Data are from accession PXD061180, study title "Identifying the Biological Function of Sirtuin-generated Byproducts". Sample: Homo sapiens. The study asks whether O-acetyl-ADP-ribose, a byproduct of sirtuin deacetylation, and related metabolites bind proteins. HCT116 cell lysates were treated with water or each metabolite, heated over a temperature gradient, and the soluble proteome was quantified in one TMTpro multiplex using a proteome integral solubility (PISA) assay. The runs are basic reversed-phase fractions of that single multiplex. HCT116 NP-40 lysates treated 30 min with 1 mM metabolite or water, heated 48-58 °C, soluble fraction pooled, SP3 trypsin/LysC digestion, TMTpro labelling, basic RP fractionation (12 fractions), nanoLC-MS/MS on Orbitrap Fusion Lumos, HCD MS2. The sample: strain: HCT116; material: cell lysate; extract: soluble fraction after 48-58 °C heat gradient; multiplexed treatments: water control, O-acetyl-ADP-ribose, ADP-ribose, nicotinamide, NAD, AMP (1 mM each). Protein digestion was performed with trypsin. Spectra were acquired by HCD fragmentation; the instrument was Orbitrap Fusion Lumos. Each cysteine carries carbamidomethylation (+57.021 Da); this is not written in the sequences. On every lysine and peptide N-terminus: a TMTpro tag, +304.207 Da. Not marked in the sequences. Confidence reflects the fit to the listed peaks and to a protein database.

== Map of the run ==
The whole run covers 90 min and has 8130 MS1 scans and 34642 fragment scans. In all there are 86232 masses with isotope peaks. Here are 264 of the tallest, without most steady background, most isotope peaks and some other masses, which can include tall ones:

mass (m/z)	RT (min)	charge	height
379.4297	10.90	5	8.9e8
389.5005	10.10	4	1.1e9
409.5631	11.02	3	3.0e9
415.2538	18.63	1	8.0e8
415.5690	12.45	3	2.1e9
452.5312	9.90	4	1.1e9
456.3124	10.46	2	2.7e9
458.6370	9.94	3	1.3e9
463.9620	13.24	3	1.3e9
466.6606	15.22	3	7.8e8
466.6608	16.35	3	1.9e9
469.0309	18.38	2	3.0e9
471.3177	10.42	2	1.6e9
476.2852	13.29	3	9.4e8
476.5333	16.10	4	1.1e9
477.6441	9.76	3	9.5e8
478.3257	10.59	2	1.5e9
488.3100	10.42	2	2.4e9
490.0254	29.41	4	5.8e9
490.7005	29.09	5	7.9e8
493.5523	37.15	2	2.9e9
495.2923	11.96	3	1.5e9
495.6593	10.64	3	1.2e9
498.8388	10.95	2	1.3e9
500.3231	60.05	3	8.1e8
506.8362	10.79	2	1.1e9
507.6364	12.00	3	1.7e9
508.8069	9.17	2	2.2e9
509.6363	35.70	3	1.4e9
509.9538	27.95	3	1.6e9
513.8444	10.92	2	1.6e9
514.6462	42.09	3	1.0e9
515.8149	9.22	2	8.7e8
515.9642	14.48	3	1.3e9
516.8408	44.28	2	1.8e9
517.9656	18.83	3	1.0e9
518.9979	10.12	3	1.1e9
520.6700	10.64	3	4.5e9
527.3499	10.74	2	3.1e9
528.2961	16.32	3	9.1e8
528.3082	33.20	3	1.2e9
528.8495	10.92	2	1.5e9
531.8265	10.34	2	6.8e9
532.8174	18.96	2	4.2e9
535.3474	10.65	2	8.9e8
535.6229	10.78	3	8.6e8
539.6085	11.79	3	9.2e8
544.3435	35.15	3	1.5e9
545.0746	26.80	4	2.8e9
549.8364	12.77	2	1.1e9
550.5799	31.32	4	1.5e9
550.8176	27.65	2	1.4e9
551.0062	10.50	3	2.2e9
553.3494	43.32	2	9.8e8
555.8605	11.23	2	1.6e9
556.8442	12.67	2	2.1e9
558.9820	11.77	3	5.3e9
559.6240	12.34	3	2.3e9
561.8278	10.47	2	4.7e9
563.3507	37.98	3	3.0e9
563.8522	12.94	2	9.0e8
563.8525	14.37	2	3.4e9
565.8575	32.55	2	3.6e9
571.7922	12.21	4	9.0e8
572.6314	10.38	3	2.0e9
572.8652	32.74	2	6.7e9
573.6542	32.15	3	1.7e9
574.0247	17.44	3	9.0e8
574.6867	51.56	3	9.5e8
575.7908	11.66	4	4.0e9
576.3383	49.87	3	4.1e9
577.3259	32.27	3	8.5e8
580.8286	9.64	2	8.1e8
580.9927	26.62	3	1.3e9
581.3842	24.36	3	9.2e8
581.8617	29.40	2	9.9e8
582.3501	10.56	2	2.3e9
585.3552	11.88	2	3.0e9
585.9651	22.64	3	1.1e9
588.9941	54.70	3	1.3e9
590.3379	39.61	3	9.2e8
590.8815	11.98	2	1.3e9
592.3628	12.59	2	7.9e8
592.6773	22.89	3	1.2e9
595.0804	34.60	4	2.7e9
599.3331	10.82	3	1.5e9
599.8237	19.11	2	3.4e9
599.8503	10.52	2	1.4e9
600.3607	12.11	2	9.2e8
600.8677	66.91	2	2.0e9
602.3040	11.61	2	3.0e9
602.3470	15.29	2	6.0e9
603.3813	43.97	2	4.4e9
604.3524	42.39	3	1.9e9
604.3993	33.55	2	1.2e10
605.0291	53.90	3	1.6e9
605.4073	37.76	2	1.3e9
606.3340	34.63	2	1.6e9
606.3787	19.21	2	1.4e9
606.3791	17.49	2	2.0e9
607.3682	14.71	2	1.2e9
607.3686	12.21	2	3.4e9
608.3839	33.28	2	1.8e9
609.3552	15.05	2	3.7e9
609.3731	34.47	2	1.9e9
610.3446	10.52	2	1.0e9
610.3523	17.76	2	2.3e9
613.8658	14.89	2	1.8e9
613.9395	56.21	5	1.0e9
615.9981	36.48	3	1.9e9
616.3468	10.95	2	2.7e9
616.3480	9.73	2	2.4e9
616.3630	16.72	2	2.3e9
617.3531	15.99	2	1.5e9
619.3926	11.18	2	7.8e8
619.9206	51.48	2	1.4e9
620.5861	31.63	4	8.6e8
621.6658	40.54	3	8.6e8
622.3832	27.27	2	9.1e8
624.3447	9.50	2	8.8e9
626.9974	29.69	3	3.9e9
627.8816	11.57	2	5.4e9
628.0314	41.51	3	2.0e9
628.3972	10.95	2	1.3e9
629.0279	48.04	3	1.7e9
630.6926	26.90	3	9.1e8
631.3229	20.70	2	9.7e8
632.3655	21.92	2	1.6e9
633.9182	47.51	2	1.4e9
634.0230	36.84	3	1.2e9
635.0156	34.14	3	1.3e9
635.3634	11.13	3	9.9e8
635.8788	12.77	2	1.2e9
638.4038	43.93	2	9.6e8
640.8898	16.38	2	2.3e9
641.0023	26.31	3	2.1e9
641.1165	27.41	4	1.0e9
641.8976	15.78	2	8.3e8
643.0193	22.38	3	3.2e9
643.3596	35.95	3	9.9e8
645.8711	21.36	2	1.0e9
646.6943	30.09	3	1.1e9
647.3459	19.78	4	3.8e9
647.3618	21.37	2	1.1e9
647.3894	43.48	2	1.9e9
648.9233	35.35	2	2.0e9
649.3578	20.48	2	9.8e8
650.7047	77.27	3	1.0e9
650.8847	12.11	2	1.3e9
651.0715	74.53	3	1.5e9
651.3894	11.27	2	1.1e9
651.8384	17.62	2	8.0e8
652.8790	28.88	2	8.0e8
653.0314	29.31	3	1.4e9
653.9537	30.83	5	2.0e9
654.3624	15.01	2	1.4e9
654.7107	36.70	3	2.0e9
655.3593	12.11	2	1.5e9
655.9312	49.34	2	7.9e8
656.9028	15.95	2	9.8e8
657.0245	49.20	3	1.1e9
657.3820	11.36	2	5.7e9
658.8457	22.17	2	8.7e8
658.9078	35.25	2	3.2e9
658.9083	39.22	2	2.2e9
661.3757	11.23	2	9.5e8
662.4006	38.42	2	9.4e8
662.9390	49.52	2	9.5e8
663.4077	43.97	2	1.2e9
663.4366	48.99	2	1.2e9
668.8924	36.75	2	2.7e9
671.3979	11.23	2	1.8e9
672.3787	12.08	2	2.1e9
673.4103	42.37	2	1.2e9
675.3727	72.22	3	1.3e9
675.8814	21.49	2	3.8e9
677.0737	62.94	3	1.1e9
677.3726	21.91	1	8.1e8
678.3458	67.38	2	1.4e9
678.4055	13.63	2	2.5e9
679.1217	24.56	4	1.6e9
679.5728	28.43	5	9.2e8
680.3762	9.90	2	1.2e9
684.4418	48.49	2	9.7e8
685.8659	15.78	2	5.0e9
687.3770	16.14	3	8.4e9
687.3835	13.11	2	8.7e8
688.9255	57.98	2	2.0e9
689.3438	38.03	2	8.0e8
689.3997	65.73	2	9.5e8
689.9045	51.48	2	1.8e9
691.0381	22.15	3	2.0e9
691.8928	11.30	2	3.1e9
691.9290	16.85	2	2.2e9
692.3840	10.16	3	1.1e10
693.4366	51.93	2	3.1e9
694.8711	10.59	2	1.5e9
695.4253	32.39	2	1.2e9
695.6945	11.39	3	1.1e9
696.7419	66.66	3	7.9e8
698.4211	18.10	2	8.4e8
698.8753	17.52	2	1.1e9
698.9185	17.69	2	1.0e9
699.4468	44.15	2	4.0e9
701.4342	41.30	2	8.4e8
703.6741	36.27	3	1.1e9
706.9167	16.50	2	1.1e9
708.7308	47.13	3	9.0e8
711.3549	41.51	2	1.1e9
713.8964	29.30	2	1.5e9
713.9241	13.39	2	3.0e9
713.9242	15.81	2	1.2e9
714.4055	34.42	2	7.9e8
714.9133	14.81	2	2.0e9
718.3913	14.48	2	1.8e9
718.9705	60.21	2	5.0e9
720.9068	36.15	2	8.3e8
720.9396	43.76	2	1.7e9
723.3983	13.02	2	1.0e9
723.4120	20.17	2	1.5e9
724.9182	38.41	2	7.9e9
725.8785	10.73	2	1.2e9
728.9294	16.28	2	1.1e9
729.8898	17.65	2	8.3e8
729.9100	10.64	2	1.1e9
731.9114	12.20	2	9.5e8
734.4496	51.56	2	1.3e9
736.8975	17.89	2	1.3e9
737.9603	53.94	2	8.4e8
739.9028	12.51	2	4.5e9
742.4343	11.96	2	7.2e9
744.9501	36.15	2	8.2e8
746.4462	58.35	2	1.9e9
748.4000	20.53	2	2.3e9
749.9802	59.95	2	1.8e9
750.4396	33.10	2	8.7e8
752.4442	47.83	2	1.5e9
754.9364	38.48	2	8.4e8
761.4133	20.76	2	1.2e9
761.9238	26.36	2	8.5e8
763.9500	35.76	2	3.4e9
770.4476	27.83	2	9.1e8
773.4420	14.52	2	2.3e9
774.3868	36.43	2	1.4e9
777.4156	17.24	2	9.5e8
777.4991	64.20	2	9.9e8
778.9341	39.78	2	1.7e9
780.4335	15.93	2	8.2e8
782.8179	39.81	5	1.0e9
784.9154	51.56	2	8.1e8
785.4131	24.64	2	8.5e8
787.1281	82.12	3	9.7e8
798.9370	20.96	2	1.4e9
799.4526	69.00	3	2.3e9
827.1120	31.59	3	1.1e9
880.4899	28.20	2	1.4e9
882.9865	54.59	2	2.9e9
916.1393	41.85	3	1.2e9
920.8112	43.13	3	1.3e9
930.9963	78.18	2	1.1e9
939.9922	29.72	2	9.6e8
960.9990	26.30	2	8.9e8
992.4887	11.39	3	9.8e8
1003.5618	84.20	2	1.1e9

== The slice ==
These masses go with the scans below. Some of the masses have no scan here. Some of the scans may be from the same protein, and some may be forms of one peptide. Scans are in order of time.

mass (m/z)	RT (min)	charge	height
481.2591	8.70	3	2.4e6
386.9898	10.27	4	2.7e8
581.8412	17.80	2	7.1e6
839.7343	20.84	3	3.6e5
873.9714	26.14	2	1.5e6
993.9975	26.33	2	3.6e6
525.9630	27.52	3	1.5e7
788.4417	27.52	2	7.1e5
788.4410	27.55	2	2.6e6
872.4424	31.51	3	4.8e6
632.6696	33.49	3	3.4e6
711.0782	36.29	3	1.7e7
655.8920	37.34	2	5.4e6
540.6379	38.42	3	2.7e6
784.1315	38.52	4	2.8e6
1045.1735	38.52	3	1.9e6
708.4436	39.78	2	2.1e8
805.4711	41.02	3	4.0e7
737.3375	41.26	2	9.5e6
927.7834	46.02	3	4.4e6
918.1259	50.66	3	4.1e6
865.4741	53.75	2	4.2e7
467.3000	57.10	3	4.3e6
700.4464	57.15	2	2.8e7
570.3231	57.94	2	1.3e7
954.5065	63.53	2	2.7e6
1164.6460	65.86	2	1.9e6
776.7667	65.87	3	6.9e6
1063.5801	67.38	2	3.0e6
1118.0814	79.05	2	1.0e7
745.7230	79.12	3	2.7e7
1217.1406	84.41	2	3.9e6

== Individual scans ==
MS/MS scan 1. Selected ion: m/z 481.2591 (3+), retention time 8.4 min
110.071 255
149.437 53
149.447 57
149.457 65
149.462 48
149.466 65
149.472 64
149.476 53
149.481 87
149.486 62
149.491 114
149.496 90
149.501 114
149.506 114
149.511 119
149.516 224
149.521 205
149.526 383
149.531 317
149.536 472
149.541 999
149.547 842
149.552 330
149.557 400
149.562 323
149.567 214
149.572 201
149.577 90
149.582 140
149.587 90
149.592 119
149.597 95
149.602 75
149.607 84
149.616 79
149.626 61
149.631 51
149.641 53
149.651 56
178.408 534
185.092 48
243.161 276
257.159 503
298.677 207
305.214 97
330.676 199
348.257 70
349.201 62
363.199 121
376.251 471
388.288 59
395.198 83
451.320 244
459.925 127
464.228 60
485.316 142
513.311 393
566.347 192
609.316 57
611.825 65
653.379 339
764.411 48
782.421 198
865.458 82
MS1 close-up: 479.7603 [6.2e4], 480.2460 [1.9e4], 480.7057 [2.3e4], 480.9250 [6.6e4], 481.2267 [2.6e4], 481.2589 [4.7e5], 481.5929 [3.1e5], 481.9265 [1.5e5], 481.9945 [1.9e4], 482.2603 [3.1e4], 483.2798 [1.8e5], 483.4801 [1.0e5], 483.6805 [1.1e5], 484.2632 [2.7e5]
Putative peptide: AHM[Oxidation]ESDK
Assignment confidence: secure
Source protein: Nuclear pore complex protein Nup98-Nup96 (NUP98, P52948)
Peak identities: b2++ = 257.159 | b1 = 376.251 | b2 = 513.311 | y3 = 653.379 | immonium H = 110.071 | y1 = 451.320 | b3++ = 330.676 | y4 = 782.421 | y2 = 566.347 | a2 = 485.316 | parent-CH4SO+++ = 459.925 | tag ion = 305.214 | b4++ = 395.198 | y5-CH4SO = 865.458 | a1 = 348.257 | y4-H2O = 764.411

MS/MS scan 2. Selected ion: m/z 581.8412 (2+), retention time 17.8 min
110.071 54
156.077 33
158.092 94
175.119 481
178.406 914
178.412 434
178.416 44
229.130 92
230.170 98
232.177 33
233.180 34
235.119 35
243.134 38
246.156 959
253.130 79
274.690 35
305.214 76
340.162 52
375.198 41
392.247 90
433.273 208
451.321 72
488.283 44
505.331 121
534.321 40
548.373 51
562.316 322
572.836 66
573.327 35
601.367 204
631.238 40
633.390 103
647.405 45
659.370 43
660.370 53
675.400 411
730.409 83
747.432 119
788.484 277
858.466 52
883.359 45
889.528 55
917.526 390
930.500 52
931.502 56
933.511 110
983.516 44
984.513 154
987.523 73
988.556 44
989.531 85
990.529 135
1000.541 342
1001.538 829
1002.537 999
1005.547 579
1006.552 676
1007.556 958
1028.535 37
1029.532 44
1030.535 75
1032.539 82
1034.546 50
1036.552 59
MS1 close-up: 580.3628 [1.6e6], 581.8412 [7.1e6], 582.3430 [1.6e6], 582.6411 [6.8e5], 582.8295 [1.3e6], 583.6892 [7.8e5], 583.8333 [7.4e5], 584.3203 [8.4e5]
Putative peptide: QELLEAR
Assignment confidence: secure
Source protein: Serine/threonine-protein kinase tousled-like 2 (TLK2, Q86UE8) (or a close relative)
Peak identities: y2 = 246.156 | y1 = 175.119 | b3 = 675.400 | b5 = 917.526 | b2 = 562.316 | b4 = 788.484 | b1 = 433.273 | y5 = 601.367 | y1-NH3 = 158.092 | y2-NH3 = 229.130 | y6 = 730.409 | tag ion = 305.214 | parent-H2O++ = 572.836 | a5 = 889.528 | a3 = 647.405 | y4 = 488.283 | b6 = 988.556 | y3 = 375.198 | a2 = 534.321 | parent-NH3++ = 573.327

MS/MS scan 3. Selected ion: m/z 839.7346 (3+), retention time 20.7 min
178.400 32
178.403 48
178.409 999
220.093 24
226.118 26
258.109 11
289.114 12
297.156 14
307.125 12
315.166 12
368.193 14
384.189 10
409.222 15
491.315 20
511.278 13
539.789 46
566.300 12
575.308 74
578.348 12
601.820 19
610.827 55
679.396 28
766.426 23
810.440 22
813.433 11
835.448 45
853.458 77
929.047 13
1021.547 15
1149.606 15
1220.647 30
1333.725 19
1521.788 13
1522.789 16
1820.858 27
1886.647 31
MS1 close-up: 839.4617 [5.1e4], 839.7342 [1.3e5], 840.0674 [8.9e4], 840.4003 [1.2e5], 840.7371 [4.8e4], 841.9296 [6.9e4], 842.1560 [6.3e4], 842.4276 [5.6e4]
Putative peptide: SVSTSSPAGAAIASTSGASN[Deamidated]NSSSN
Assignment confidence: uncertain
Lower-ranked matches: SVSTSSPAGAAIASTSGASNN[Deamidated]SSSN - uncertain
Source protein: Serine/threonine-protein kinase tousled-like 2 (TLK2, Q86UE8)
Peak identities (top candidate): b6 = 853.458 | b6-H2O = 835.448 | b11 = 1220.647 | b4 = 679.396 | y2 = 220.093 | b5 = 766.426 | b2 = 491.315 | b12 = 1333.725 | b8 = 1021.547 | b10 = 1149.606 | b3 = 578.348 | y3-H2O = 289.114 | y3 = 307.125

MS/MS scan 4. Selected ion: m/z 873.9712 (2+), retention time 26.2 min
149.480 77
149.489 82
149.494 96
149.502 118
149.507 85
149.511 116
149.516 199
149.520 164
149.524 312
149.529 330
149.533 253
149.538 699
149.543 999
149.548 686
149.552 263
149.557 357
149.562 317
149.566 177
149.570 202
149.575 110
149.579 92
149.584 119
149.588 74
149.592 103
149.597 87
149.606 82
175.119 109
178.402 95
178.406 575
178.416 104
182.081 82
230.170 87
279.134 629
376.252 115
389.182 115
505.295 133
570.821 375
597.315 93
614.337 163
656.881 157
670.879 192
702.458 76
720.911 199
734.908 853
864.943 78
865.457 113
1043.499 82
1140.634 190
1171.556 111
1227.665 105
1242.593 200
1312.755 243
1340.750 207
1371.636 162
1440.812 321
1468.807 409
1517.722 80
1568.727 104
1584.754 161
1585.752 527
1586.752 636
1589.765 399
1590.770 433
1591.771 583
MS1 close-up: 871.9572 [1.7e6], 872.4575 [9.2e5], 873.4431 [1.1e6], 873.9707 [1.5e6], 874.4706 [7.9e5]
Putative peptide: IQRPPEDSIQPY
Assignment confidence: secure
Source protein: UTP--glucose-1-phosphate uridylyltransferase (UGP2, Q16851)
Peak identities: b10++ = 734.908 | y2 = 279.134 | b10 = 1468.807 | b7++ = 570.821 | a10 = 1440.812 | a9 = 1312.755 | b9 = 1340.750 | b9++ = 670.879 | b7 = 1140.634 | b8++ = 614.337 | y3-H2O = 389.182 | parent-NH3++ = 865.457 | b8 = 1227.665 | y1 = 182.081 | b3 = 702.458

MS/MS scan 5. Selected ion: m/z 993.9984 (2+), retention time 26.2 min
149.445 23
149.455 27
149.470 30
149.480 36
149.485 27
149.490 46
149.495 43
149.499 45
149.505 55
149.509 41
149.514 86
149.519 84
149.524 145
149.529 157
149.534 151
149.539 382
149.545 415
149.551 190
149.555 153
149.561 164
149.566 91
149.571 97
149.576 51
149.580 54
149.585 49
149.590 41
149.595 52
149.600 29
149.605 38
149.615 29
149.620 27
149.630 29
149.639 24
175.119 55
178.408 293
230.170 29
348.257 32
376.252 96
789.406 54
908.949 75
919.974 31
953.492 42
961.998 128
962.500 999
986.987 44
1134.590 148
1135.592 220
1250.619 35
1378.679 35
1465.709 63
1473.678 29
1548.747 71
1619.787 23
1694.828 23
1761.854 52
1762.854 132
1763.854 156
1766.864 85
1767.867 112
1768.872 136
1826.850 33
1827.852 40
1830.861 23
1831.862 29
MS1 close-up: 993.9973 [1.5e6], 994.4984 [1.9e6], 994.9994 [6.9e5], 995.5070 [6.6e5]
Putative peptide: AM[Oxidation]SQDGASQFQEVIR
Assignment confidence: uncertain
Source protein: UTP--glucose-1-phosphate uridylyltransferase (UGP2, Q16851), if the peptide is right
Peak identities: y10 = 1134.590 | parent-CH4SO++ = 961.998 | b1 = 376.252 | y1 = 175.119 | b5-CH4SO = 789.406 | a1 = 348.257

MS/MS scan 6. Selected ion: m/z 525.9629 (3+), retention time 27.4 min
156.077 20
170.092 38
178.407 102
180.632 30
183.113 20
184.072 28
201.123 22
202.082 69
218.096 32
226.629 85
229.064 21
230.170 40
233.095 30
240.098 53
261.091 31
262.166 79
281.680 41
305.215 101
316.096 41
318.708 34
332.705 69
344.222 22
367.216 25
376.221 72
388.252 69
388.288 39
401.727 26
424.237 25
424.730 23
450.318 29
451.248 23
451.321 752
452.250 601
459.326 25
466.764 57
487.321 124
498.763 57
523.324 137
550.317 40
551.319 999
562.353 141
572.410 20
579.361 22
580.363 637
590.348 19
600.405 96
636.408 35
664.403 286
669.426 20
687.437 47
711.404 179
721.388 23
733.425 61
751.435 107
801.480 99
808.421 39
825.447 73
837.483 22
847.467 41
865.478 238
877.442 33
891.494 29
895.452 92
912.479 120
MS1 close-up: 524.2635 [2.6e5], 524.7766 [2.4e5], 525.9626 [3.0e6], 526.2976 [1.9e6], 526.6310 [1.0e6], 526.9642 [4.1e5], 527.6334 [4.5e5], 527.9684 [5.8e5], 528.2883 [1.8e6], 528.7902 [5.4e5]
Putative peptide: M[Oxidation]VLSNMEK
Assignment confidence: secure
Source protein: Inositol monophosphatase 1 (IMPA1, P29218)
Peak identities: b2 = 551.319 | y1 = 451.321 | y2 = 580.363 | b1 = 452.250 | b3 = 664.403 | b5 = 865.478 | y3 = 711.404 | y2-H2O = 562.353 | a2 = 523.324 | b2-CH4SO = 487.321 | y5 = 912.479 | b4 = 751.435 | tag ion = 305.215 | b5-CH4SO = 801.480 | b3-CH4SO = 600.405 | y5-NH3 = 895.452 | y4 = 825.447 | SN internal = 202.082 | b4-H2O = 733.425 | b4-CH4SO = 687.437 | b5-H2O = 847.467 | y2-H2O++ = 281.680 | y4-NH3 = 808.421 | a3 = 636.408 | ME internal = 261.091 | ME-CO internal = 233.095 | SN-H2O internal = 184.072 | a5 = 837.483 | LS internal = 201.123 | LS-H2O internal = 183.113

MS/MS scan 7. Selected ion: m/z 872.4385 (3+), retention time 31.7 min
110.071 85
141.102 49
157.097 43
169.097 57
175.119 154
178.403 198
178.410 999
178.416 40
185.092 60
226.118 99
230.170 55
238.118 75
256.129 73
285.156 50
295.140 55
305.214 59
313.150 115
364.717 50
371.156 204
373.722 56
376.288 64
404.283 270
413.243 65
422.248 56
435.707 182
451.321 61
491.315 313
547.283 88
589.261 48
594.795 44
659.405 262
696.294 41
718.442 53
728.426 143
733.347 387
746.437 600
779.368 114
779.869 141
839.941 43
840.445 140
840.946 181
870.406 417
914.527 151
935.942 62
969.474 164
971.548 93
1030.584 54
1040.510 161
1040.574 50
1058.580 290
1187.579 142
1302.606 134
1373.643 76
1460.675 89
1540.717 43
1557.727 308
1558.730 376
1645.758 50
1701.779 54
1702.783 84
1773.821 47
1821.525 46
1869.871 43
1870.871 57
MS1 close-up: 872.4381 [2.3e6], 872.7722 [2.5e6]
Putative peptide: VSPASPAGSPSADFAVHGESLGDR
Assignment confidence: secure
Source protein: Endosome-associated-trafficking regulator 1 (ENTR1, Q96C92)
Peak identities: b5 = 746.437 | y8 = 870.406 | y7 = 733.347 | y15 isotope = 1558.730 | b2 = 491.315 | y15 = 1557.727 | b9 = 1058.580 | b1 = 404.283 | b4 = 659.405 | PSAD internal = 371.156 | y8++ = 435.707 | y9 = 969.474 | y10 = 1040.510 | y1 = 175.119 | b7 = 914.527 | b5-H2O = 728.426 | y11 = 1187.579 | y15++ isotope = 779.869 | y12 = 1302.606 | SPAG internal = 313.150 | y15++ = 779.368 | PAG internal = 226.118 | b8 = 971.548 | y14 = 1460.675 | y5 = 547.283 | immonium H = 110.071 | y17 isotope = 1702.783 | y13 = 1373.643 | SPA-H2O internal = 238.118 | SPA internal = 256.129 | a1 = 376.288 | SP internal = 185.092 | tag ion = 305.214 | PA internal = 169.097 | y19 isotope = 1870.871 | y17 = 1701.779 | a9 = 1030.584 | a5 = 718.442 | b9-H2O = 1040.574 | PA-CO internal = 141.102 | PSADFA internal = 589.261 | SP-CO internal = 157.097 | y19 = 1869.871

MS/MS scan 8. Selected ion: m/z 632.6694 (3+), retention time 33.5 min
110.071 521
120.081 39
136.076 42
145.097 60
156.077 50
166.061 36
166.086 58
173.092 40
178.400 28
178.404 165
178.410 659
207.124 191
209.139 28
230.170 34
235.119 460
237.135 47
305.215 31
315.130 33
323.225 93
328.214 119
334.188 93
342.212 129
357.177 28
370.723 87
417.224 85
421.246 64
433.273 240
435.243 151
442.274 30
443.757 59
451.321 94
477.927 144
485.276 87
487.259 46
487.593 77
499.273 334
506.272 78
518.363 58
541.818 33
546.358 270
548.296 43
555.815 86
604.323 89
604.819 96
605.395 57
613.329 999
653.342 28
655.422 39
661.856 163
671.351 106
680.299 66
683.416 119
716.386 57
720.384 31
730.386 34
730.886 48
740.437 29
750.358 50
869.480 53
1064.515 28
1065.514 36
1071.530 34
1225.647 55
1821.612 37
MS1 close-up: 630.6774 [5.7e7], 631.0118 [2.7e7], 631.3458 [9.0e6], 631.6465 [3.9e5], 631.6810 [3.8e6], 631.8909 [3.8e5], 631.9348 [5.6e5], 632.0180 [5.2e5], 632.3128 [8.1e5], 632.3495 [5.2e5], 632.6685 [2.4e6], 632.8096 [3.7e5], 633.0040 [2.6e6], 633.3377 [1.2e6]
Putative peptide: not identified

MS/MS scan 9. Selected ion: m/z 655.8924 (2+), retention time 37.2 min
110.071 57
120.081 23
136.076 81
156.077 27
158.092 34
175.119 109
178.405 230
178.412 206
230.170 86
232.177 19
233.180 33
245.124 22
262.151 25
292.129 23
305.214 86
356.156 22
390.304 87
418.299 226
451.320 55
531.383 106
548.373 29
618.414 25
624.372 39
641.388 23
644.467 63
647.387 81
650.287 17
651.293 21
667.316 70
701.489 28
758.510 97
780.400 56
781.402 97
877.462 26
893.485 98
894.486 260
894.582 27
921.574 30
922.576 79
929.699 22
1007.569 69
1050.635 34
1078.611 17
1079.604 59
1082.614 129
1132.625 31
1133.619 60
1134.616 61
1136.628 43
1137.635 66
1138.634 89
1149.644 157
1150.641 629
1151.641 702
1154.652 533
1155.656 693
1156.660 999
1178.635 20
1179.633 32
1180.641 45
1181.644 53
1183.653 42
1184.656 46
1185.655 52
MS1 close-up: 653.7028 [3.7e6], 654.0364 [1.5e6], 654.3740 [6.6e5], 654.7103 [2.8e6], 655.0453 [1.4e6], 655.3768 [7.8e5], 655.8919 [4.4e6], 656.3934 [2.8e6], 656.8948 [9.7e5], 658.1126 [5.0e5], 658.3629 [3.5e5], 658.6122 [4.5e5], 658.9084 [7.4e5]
Putative peptide: ILLGGYQSR
Assignment confidence: secure
Source protein: Cell division cycle 5-like protein (CDC5L, Q99459)
Peak identities: b1 = 418.299 | y1 = 175.119 | b2 = 531.383 | y8 = 893.485 | b5 = 758.510 | a1 = 390.304 | tag ion = 305.214 | immonium Y = 136.076 | y6 = 667.316 | b3 = 644.467 | y7 = 780.400 | y1-NH3 = 158.092 | b6 = 921.574 | b4 = 701.489 | y2 = 262.151 | y2-NH3 = 245.124 | y6-NH3 = 650.287

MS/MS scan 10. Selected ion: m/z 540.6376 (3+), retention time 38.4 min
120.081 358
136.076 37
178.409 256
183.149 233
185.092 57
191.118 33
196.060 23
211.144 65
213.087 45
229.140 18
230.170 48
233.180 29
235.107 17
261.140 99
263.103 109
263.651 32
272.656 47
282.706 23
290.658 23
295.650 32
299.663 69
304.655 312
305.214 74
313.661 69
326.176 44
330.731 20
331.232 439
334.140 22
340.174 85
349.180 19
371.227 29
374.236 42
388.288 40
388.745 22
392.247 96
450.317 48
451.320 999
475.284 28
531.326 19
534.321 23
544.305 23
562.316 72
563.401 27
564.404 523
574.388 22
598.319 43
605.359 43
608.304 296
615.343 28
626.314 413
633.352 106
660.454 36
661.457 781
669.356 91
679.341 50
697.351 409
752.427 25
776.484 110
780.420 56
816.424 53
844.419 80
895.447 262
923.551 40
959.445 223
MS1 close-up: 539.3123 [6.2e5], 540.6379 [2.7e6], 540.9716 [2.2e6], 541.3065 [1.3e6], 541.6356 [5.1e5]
Putative peptide: SM[Oxidation]SAFDPLK
Assignment confidence: secure
Source protein: Protein TFG (TFG, Q92734)
Peak identities: y1 = 451.320 | y3 = 661.457 | y2 = 564.404 | y3++ = 331.232 | b3 = 626.314 | b4 = 697.351 | immonium F = 120.081 | b3-H2O = 608.304 | b6-CH4SO = 895.447 | PL-CO internal = 183.149 | b6 = 959.445 | y4 = 776.484 | FD internal = 263.103 | b4-CH4SO = 633.352 | b1 = 392.247 | a4 = 669.356 | b5 = 844.419 | tag ion = 305.214 | b3-CH4SO = 562.316 | PL internal = 211.144 | DP-CO internal = 185.092 | b5-CH4SO = 780.420 | a5 = 816.424 | b4-H2O = 679.341 | DP internal = 213.087 | a3 = 598.319 | y5 = 923.551 | b2-CH4SO = 475.284 | y2++ = 282.706 | AFD internal = 334.140 | y4++ = 388.745 | FD-CO internal = 235.107

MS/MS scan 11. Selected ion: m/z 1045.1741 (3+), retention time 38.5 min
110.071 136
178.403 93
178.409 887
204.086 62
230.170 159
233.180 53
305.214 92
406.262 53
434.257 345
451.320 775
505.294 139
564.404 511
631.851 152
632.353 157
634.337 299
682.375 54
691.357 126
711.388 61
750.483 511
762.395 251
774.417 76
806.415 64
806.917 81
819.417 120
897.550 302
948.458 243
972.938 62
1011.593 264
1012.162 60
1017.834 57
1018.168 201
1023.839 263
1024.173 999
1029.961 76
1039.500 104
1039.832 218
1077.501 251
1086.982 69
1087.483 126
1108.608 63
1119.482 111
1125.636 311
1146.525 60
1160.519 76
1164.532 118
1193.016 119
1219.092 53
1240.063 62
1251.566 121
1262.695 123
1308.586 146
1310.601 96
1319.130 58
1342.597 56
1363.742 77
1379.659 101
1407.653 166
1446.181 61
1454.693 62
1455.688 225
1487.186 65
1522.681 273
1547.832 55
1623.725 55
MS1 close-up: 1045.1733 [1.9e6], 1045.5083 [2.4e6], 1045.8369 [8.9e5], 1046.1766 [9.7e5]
Putative peptide: EAEGAGEESSGVDTM[Oxidation]THNNFWLK
Assignment confidence: secure
Source protein: Sorting nexin-4 (SNX4, O95219)
Peak identities: y1 = 451.320 | y3 = 750.483 | y2 = 564.404 | b1 = 434.257 | y6 = 1125.636 | y4 = 897.550 | b3 = 634.337 | b13 = 1522.681 | y5 = 1011.593 | parent-CH4SO+++ = 1023.839 | b8 = 1077.501 | b5 = 762.395 | b7 = 948.458 | parent-NH3+++ isotope = 1039.832 | b12 = 1407.653 | y7++ isotope = 632.353 | y7++ = 631.851 | b11 = 1308.586 | b2 = 505.294 | immonium H = 110.071 | b4 = 691.357 | y7 = 1262.695 | b10 = 1251.566 | b6 = 819.417 | b9 = 1164.532 | parent-NH3+++ = 1039.500 | a12 = 1379.659 | tag ion = 305.214 | y10++ isotope = 806.917 | y8 = 1363.742 | y10-CH4SO++ = 774.417 | y10++ = 806.415 | y6-NH3 = 1108.608 | b9-H2O = 1146.525 | b14 = 1623.725 | y10-CH4SO = 1547.832 | y8++ = 682.375 | a1 = 406.262

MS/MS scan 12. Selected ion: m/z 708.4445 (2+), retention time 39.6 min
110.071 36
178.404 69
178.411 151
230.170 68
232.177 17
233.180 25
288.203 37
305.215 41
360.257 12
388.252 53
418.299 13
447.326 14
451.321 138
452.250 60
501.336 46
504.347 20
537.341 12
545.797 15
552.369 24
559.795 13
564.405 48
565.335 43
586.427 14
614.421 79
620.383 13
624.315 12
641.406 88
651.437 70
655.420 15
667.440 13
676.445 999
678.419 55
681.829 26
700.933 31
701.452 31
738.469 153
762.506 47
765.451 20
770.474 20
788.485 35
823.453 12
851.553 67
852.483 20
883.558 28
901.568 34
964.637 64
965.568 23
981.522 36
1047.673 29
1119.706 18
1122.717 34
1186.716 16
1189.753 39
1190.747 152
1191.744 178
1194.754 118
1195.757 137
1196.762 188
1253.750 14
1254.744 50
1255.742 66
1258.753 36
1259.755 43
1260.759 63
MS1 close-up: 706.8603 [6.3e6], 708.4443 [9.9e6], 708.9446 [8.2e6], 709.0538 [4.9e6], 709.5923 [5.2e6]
Putative peptide: M[Oxidation]LISSIK
Assignment confidence: secure
Source protein: Inositol monophosphatase 1 (IMPA1, P29218)
Peak identities: parent-CH4SO++ = 676.445 | y4 = 738.469 | y1 = 451.321 | b3-CH4SO = 614.421 | y3 = 651.437 | y5 = 851.553 | y6 = 964.637 | b1 = 452.250 | b3 = 678.419 | y2 = 564.405 | b2-CH4SO = 501.336 | b2 = 565.335 | tag ion = 305.215 | b5-CH4SO = 788.485 | b6-CH4SO = 901.568 | b4-CH4SO = 701.452 | b6 = 965.568 | b4 = 765.451 | b5 = 852.483 | a2 = 537.341

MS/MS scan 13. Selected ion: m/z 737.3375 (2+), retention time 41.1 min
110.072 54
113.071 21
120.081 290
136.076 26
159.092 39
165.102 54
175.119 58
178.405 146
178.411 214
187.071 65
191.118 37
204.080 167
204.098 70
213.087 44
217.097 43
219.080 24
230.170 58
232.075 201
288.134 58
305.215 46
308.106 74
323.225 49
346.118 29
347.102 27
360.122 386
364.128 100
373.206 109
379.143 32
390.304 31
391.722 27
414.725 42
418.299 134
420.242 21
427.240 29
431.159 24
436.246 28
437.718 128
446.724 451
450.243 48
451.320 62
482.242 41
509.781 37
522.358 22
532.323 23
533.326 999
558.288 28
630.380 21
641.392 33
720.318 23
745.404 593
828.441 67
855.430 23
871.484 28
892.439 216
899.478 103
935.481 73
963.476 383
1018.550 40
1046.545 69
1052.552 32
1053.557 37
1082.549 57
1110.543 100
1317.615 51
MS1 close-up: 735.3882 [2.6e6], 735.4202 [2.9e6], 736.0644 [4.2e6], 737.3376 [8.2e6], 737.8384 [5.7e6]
Putative peptide: LDPDM[Oxidation]AFCAN
Assignment confidence: secure
Source protein: Procollagen-lysine,2-oxoglutarate 5-dioxygenase 1 (PLOD1, Q02809)
Peak identities: b2 = 533.326 | b4 = 745.404 | PDM[Oxidation] internal = 360.122 | b6 = 963.476 | immonium F = 120.081 | b5 = 892.439 | CA internal = 232.075 | CA-CO internal = 204.080 | b1 = 418.299 | b6-CH4SO = 899.478 | b7 = 1110.543 | y3 = 364.128 | FC internal = 308.106 | a6 = 935.481 | y2 = 204.098 | b7-CH4SO = 1046.545 | b5-CH4SO = 828.441 | y2-NH3 = 187.071 | a7 = 1082.549 | tag ion = 305.215 | DP internal = 213.087 | AFC internal = 379.143 | a1 = 390.304 | y3-H2O = 346.118 | y3-NH3 = 347.102 | M[Oxidation]A internal = 219.080 | PDM[Oxidation]A internal = 431.159 | b3 = 630.380

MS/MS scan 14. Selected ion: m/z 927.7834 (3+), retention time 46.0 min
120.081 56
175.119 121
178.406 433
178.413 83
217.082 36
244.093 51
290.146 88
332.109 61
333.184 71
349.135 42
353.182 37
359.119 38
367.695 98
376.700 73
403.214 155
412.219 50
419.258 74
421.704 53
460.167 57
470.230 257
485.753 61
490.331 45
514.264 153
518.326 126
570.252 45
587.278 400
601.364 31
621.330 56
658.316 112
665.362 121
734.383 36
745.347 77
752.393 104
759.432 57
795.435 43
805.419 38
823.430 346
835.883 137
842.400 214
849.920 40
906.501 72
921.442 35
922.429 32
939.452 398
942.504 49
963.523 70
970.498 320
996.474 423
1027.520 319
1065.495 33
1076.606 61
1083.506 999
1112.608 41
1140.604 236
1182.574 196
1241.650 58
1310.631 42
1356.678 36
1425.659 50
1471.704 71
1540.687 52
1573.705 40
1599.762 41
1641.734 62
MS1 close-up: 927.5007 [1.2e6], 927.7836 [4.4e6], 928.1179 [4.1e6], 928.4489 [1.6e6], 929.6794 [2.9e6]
Putative peptide: NVM[Oxidation]SAFGLTDDQVSGPPSAPAEDR
Assignment confidence: secure
Source protein: Protein TFG (TFG, Q92734)
Peak identities: y11 = 1083.506 | y10 = 996.474 | y5 = 587.278 | y9 = 939.452 | b5 = 823.430 | b6 = 970.498 | b7 = 1027.520 | y9++ = 470.230 | b8 = 1140.604 | y8 = 842.400 | y12 = 1182.574 | b2 = 518.326 | y1 = 175.119 | b3 = 665.362 | y6 = 658.316 | b4 = 752.393 | y2 = 290.146 | y7 = 745.347 | b1 = 419.258 | b6-CH4SO = 906.501 | b11 = 1471.704 | b7-CH4SO = 963.523 | y16 = 1641.734 | b8-CH4SO = 1076.606 | TDD internal = 332.109 | b9 = 1241.650 | b5-CH4SO = 759.432 | TDDQ internal = 460.167 | immonium F = 120.081 | y8++ = 421.704 | y15 = 1540.687 | DQ internal = 244.093 | y14 = 1425.659 | a6 = 942.504 | a2 = 490.331 | y5-NH3 = 570.252 | a5 = 795.435 | y13 = 1310.631 | b12 = 1599.762 | a8 = 1112.608 | DDQ internal = 359.119 | b5-H2O = 805.419 | PPSA internal = 353.182 | b10 = 1356.678 | b4-H2O = 734.383 | TD internal = 217.082 | y9-H2O = 921.442 | y11-H2O = 1065.495 | y9-NH3 = 922.429 | b3-CH4SO = 601.364

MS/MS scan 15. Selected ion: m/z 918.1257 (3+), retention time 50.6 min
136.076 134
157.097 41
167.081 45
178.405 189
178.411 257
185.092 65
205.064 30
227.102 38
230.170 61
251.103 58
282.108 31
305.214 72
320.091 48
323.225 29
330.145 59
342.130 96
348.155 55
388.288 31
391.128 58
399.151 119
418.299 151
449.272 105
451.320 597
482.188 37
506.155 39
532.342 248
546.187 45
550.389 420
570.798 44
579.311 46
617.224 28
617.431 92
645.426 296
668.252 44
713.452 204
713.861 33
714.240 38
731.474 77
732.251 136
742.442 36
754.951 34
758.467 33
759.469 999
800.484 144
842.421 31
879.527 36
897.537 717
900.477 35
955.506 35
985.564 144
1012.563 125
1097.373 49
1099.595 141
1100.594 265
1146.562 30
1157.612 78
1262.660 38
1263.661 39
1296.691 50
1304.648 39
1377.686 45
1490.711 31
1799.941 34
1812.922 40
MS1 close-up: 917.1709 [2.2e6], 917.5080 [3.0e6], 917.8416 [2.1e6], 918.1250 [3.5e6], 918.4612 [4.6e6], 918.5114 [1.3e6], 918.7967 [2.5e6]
Putative peptide: LNINPEDGM[Oxidation]ADYSDPSYVK
Assignment confidence: secure
Source protein: Cell division cycle 5-like protein (CDC5L, Q99459)
Peak identities: b4 = 759.469 | y5 = 897.537 | y1 = 451.320 | y2 = 550.389 | b3 = 645.426 | b7 = 1100.594 | b2 = 532.342 | y3 = 713.452 | b1 = 418.299 | b6 = 985.564 | y4 = 800.484 | y7 = 1099.595 | immonium Y = 136.076 | y6 = 1012.563 | PEDG internal = 399.151 | y5++ = 449.272 | PED internal = 342.130 | a3 = 617.431 | b8 = 1157.612 | a4 = 731.474 | tag ion = 305.214 | PS internal = 185.092 | PSY-H2O internal = 330.145 | YS internal = 251.103 | DGM[Oxidation]A internal = 391.128 | PSY internal = 348.155 | DGM[Oxidation] internal = 320.091 | PEDGM[Oxidation] internal = 546.187 | PS-H2O internal = 167.081 | y9 = 1377.686 | PS-CO internal = 157.097 | y8 isotope = 1263.661 | b9 = 1304.648 | y8 = 1262.660 | PE internal = 227.102 | b4-NH3 = 742.442 | y5-H2O = 879.527 | b11 = 1490.711 | GM[Oxidation] internal = 205.064 | PEDGM[Oxidation]A internal = 617.224

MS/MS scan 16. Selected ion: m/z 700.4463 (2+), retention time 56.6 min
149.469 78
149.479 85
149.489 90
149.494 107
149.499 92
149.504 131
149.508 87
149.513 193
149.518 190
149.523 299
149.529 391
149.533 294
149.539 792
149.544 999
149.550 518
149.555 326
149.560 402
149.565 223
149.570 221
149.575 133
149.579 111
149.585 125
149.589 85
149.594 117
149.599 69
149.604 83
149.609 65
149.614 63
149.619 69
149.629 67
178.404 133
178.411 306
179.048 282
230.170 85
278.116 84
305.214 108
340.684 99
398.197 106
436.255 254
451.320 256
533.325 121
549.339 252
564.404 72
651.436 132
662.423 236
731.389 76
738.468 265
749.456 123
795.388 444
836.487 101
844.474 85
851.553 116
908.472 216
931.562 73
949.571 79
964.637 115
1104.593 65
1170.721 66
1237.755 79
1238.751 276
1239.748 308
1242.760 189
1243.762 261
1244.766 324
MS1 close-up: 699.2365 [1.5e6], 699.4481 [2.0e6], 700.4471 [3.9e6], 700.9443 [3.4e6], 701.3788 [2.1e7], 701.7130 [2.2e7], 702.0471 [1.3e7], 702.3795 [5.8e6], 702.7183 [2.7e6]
Against scan 12, the neutral mass is about 16.00 Da lighter. Recurring here: that scan's y1, y2, y3, y4, y5 and y6. Moved by the same mass: scan 12's b1 to 436.255, b2 to 549.339, b3 to 662.423, b4 to 749.456, b5 to 836.487.
Putative peptide: MLISSIK
Assignment confidence: secure
Source protein: Inositol monophosphatase 1 (IMPA1, P29218)
Peak identities: y4 = 738.468 | y1 = 451.320 | b1 = 436.255 | b2 = 549.339 | b3 = 662.423 | y3 = 651.436 | b4 = 749.456 | y5 = 851.553 | y6 = 964.637 | tag ion = 305.214 | b5 = 836.487 | b6 = 949.571 | b6-H2O = 931.562 | y2 = 564.404

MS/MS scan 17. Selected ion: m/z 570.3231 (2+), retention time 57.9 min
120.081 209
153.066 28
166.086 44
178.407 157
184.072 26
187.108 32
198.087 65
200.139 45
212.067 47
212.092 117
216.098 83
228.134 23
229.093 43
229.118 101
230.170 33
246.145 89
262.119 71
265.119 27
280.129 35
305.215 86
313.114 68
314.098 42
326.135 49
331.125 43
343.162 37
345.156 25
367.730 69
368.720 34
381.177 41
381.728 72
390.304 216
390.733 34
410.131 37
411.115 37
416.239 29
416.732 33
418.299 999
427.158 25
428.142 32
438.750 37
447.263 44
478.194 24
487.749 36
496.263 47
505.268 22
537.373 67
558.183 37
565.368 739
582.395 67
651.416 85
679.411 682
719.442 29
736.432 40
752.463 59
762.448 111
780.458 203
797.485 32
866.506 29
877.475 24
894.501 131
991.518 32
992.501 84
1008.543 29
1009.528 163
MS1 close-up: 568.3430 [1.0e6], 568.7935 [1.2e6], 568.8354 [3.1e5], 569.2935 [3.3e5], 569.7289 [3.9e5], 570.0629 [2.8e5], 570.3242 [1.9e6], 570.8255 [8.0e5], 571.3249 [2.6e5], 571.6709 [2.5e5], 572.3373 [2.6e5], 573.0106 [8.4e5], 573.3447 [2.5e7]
Putative peptide: IFNTNNL
Assignment confidence: secure
Source protein: UTP--glucose-1-phosphate uridylyltransferase (UGP2, Q16851)
Peak identities: b1 = 418.299 | b2 = 565.368 | b3 = 679.411 | a1 = 390.304 | immonium F = 120.081 | b4 = 780.458 | b5 = 894.501 | b4-H2O = 762.448 | y2-NH3 = 229.118 | y2 = 246.145 | tag ion = 305.215 | a3 = 651.416 | NT internal = 216.098 | FN internal = 262.119 | a2 = 537.373 | NT-H2O internal = 198.087 | a4 = 752.463 | NN internal = 229.093 | y3-NH3 = 343.162 | b6-NH3 = 991.518 | a5 = 866.506 | b6 = 1008.543 | b5-NH3 = 877.475 | y2-H2O = 228.134

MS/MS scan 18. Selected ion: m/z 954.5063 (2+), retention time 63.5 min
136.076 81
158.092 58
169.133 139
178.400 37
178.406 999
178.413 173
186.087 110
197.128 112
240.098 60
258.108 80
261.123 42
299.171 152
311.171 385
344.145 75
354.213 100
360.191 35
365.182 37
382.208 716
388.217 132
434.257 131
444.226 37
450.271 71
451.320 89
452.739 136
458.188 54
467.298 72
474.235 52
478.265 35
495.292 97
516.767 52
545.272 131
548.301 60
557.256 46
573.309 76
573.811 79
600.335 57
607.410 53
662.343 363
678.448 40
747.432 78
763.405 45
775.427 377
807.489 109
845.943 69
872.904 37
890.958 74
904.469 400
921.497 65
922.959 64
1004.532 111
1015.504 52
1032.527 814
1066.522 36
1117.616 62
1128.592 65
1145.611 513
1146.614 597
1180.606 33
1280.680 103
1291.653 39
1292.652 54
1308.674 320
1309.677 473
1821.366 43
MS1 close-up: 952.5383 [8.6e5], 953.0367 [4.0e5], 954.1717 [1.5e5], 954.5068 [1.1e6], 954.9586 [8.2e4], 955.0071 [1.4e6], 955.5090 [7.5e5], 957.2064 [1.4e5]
Putative peptide: ENNIEQIYPVNAIS
Assignment confidence: secure
Source protein: Mitotic checkpoint protein BUB3 (BUB3, O43684)
Peak identities: b6 = 1032.527 | PVNA internal = 382.208 | b7 isotope = 1146.614 | b7 = 1145.611 | b8 isotope = 1309.677 | b5 = 904.469 | PVN internal = 311.171 | b4 = 775.427 | b3 = 662.343 | b8 = 1308.674 | NAI internal = 299.171 | b1 = 434.257 | y9 = 1004.532 | a8 = 1280.680 | PVNAI internal = 495.292 | immonium Y = 136.076 | a4 = 747.432 | b7-NH3 = 1128.592 | a7 = 1117.616 | b2 = 548.301 | y6 = 600.335 | b8-NH3 isotope = 1292.652 | b6-NH3 = 1015.504 | YPVN internal = 474.235 | y7 = 763.405 | b8-NH3 = 1291.653 | YPV internal = 360.191

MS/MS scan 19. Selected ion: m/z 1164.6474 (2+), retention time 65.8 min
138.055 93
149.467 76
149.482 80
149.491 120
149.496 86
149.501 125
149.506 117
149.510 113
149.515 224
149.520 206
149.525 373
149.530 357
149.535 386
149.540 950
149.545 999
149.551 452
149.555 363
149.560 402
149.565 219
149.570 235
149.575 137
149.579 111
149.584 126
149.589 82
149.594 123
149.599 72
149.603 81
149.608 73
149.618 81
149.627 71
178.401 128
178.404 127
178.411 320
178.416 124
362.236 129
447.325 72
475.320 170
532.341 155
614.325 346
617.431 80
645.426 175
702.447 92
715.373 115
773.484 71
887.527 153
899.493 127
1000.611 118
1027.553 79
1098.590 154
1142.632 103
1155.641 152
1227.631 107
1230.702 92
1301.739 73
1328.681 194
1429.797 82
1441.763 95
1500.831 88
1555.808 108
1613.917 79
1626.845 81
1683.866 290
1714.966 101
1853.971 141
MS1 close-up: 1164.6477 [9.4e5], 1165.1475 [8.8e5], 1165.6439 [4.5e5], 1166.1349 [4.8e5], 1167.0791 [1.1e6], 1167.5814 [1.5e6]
Putative peptide: GLGLGANLTEAQALTPTGPSR
Assignment confidence: secure
Source protein: G-patch domain and KOW motifs-containing protein (GPKOW, Q92917)
Peak identities: y6 = 614.325 | y17 = 1683.866 | y13 = 1328.681 | b4 = 645.426 | b2 = 475.320 | b3 = 532.341 | y11 = 1098.590 | b7 = 887.527 | parent-H2O++ = 1155.641 | y19 = 1853.971 | b1 = 362.236 | y9 = 899.493 | b8 = 1000.611 | y7 = 715.373 | y15 = 1555.808 | y12 = 1227.631 | b15 = 1714.966 | y14 = 1441.763 | b10 = 1230.702 | b5 = 702.447 | b13 = 1500.831 | b12 = 1429.797 | y16 = 1626.845 | a4 = 617.431 | y10 = 1027.553 | b14 = 1613.917 | b11 = 1301.739 | a2 = 447.325 | b6 = 773.484

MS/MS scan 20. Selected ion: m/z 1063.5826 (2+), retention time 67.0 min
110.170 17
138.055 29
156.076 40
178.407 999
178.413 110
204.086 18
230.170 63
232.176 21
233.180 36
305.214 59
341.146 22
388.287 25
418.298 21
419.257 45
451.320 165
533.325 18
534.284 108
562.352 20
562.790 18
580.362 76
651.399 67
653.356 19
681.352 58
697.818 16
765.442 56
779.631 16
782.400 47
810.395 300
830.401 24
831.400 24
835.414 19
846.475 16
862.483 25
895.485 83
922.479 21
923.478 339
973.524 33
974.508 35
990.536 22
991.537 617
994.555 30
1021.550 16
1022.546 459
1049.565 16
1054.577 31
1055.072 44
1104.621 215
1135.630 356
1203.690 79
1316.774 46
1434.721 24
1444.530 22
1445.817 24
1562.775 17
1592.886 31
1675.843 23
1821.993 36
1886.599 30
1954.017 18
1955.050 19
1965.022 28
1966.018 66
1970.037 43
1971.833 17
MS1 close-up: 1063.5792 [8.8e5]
Putative peptide: NDFEIVLPENAEK
Assignment confidence: secure
Source protein: Cell division cycle 5-like protein (CDC5L, Q99459)
Peak identities: y6 = 991.537 | b6 = 1022.546 | b7 = 1135.630 | b5 = 923.478 | b4 = 810.395 | y7 = 1104.621 | y1 = 451.320 | b2 = 534.284 | a5 = 895.485 | y8 = 1203.690 | y2 = 580.362 | y3 = 651.399 | tag ion = 305.214 | b3 = 681.352 | y4 = 765.442 | a4 = 782.400 | y9 = 1316.774 | b1 = 419.257 | parent-NH3++ = 1055.072 | y6-NH3 = 974.508 | y6-H2O = 973.524 | y11 = 1592.886 | parent-H2O++ = 1054.577 | a6 = 994.555 | y10 = 1445.817 | b12 = 1675.843 | PEN internal = 341.146 | y2-H2O = 562.352 | a3 = 653.356

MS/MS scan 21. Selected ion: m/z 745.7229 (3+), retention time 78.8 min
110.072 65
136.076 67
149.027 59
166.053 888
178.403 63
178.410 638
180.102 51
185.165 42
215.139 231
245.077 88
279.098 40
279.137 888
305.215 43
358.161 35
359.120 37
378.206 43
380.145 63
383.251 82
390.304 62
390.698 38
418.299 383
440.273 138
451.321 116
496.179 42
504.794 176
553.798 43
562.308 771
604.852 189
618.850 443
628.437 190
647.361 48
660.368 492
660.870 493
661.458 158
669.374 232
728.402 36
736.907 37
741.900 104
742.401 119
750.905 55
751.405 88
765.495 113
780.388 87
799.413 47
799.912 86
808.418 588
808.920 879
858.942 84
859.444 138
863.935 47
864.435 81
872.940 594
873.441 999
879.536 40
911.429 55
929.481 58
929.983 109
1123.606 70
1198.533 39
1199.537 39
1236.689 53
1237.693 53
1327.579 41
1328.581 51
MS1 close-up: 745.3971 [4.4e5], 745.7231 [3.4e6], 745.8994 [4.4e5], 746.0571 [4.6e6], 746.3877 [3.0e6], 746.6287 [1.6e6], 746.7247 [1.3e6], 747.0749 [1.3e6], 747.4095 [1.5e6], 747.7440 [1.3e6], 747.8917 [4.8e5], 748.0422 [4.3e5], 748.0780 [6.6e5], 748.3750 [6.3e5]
Putative peptide: IPIHNEDITYDELVLM[Oxidation]
Assignment confidence: secure
Source protein: Protein TFG (TFG, Q92734)
Peak identities: b12++ isotope = 873.441 | y2 = 279.137 | y1 = 166.053 | b11++ isotope = 808.920 | b7++ = 562.308 | b12++ = 872.940 | b11++ = 808.418 | b9-H2O++ isotope = 660.870 | b9-H2O++ = 660.368 | b8++ = 618.850 | b1 = 418.299 | b9++ = 669.374 | y2-CH4SO = 215.139 | b3 = 628.437 | b6++ = 504.794 | b5++ = 440.273 | b10-H2O++ isotope = 742.401 | b4 = 765.495 | b13++ isotope = 929.983 | b10-H2O++ = 741.900 | ED internal = 245.077 | b10++ isotope = 751.405 | b11-NH3++ = 799.912 | b4++ = 383.251 | b12-NH3++ = 864.435 | b7 = 1123.606 | immonium Y = 136.076 | immonium H = 110.072 | TYD internal = 380.145 | a1 = 390.304 | b13++ = 929.481 | b10++ = 750.905 | b8 = 1236.689 | b8 isotope = 1237.693 | b12-H2O++ = 863.935 | b11-H2O++ = 799.413 | tag ion = 305.215 | b7-NH3++ = 553.798 | y3 = 378.206 | HNED internal = 496.179 | YD internal = 279.098 | b5 = 879.536 | NED internal = 359.120 | EDI internal = 358.161

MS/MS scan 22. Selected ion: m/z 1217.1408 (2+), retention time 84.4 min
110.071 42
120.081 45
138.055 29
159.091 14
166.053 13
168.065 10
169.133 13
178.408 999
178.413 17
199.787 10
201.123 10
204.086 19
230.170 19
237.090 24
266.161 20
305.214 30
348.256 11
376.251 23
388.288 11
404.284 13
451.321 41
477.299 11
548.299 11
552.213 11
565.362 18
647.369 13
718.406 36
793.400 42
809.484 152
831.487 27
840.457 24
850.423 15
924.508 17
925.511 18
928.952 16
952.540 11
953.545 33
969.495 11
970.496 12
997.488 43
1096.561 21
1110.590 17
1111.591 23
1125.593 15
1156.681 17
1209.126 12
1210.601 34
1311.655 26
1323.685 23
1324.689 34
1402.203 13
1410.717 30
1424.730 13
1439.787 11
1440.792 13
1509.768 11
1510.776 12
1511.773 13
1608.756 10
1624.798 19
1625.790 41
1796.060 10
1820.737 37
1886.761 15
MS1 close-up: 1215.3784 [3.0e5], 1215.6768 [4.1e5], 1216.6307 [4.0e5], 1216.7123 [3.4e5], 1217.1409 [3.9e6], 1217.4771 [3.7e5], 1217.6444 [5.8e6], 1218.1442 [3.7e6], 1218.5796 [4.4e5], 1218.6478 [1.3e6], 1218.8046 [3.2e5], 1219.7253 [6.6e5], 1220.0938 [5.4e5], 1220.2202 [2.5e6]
Putative peptide: ATGGSDGFVNIWDPFNK
Assignment confidence: secure
Source protein: Mitotic checkpoint protein BUB3 (BUB3, O43684)
Peak identities: y4 = 809.484 | immonium F = 120.081 | b8 = 997.488 | b6 = 793.400 | y1 = 451.321 | b11 isotope = 1324.689 | b10 = 1210.601 | tag ion = 305.214 | b11 = 1323.685 | b1 = 376.251 | b9 = 1096.561 | b13 = 1624.798 | y5 isotope = 925.511 | y2 = 565.362 | y5 = 924.508 | y6 = 1110.590 | b7 = 850.423 | immonium W = 159.091 | b12 2nd isotope = 1511.773 | a8 isotope = 970.496 | b12 isotope = 1510.776 | a8 = 969.495 | b2 = 477.299 | b12 = 1509.768 | a1 = 348.256

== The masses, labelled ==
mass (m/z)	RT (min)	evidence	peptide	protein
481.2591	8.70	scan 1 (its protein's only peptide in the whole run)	AHM[Oxidation]ESDK	NUP98 (rests on one peptide)
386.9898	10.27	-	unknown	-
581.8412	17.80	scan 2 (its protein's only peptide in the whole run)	QELLEAR	TLK2 (or a close relative) (rests on one peptide)
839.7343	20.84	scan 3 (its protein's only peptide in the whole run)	SVSTSSPAGAAIASTSGASN[Deamidated]NSSSN (uncertain)	TLK2 (rests on one peptide)
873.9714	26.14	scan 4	IQRPPEDSIQPY	UGP2
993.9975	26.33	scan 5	AM[Oxidation]SQDGASQFQEVIR (uncertain)	UGP2, if the peptide is right
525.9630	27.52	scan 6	M[Oxidation]VLSNMEK	IMPA1
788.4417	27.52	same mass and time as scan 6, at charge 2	M[Oxidation]VLSNMEK	IMPA1
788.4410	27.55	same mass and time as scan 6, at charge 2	M[Oxidation]VLSNMEK	IMPA1
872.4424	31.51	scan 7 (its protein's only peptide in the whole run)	VSPASPAGSPSADFAVHGESLGDR	ENTR1 (rests on one peptide)
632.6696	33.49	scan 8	unknown	-
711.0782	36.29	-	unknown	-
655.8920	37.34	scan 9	ILLGGYQSR	CDC5L
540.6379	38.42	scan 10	SM[Oxidation]SAFDPLK	TFG
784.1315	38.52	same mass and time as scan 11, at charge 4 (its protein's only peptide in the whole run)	EAEGAGEESSGVDTM[Oxidation]THNNFWLK	SNX4 (rests on one peptide)
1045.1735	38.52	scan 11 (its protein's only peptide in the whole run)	EAEGAGEESSGVDTM[Oxidation]THNNFWLK	SNX4 (rests on one peptide)
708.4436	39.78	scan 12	M[Oxidation]LISSIK	IMPA1
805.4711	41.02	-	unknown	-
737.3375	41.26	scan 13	LDPDM[Oxidation]AFCAN	PLOD1
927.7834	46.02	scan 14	NVM[Oxidation]SAFGLTDDQVSGPPSAPAEDR	TFG
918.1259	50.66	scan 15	LNINPEDGM[Oxidation]ADYSDPSYVK	CDC5L
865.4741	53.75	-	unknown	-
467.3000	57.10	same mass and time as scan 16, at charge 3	MLISSIK	IMPA1
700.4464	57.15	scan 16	MLISSIK	IMPA1
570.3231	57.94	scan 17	IFNTNNL	UGP2
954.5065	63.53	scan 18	ENNIEQIYPVNAIS	BUB3
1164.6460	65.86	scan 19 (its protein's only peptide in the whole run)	GLGLGANLTEAQALTPTGPSR	GPKOW (rests on one peptide)
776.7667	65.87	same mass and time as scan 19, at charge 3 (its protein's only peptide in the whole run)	GLGLGANLTEAQALTPTGPSR	GPKOW (rests on one peptide)
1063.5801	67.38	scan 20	NDFEIVLPENAEK	CDC5L
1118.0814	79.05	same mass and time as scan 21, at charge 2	IPIHNEDITYDELVLM[Oxidation]	TFG
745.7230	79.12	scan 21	IPIHNEDITYDELVLM[Oxidation]	TFG
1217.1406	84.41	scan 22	ATGGSDGFVNIWDPFNK	BUB3

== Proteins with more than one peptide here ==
- Scans 2 and 3: 2 peptides of Serine/threonine-protein kinase tousled-like 2 (TLK2, Q86UE8). These scans cover residues 13-19 and 748-772 of its 772 residues. 1 of the peptides could also come from a close relative.
- Scans 4 and 17: 2 peptides of UTP--glucose-1-phosphate uridylyltransferase (UGP2, Q16851). These scans cover residues 78-89 and 326-332 of its 508 residues. Scan 5 may belong here too.
- Scans 6, 12 and 16: 2 peptides of Inositol monophosphatase 1 (IMPA1, P29218). These scans cover residues 53-59 and 174-181 of its 277 residues.
- Scans 9, 15 and 20: 3 peptides of Cell division cycle 5-like protein (CDC5L, Q99459). These scans cover residues 448-466, 488-500 and 719-727 of its 802 residues.
- Scans 10, 14 and 21: 3 peptides of Protein TFG (TFG, Q92734). These scans cover residues 24-39, 164-172 and 180-203 of its 400 residues.
- Scans 18 and 22: 2 peptides of Mitotic checkpoint protein BUB3 (BUB3, O43684). These scans cover residues 228-241 and 250-266 of its 328 residues.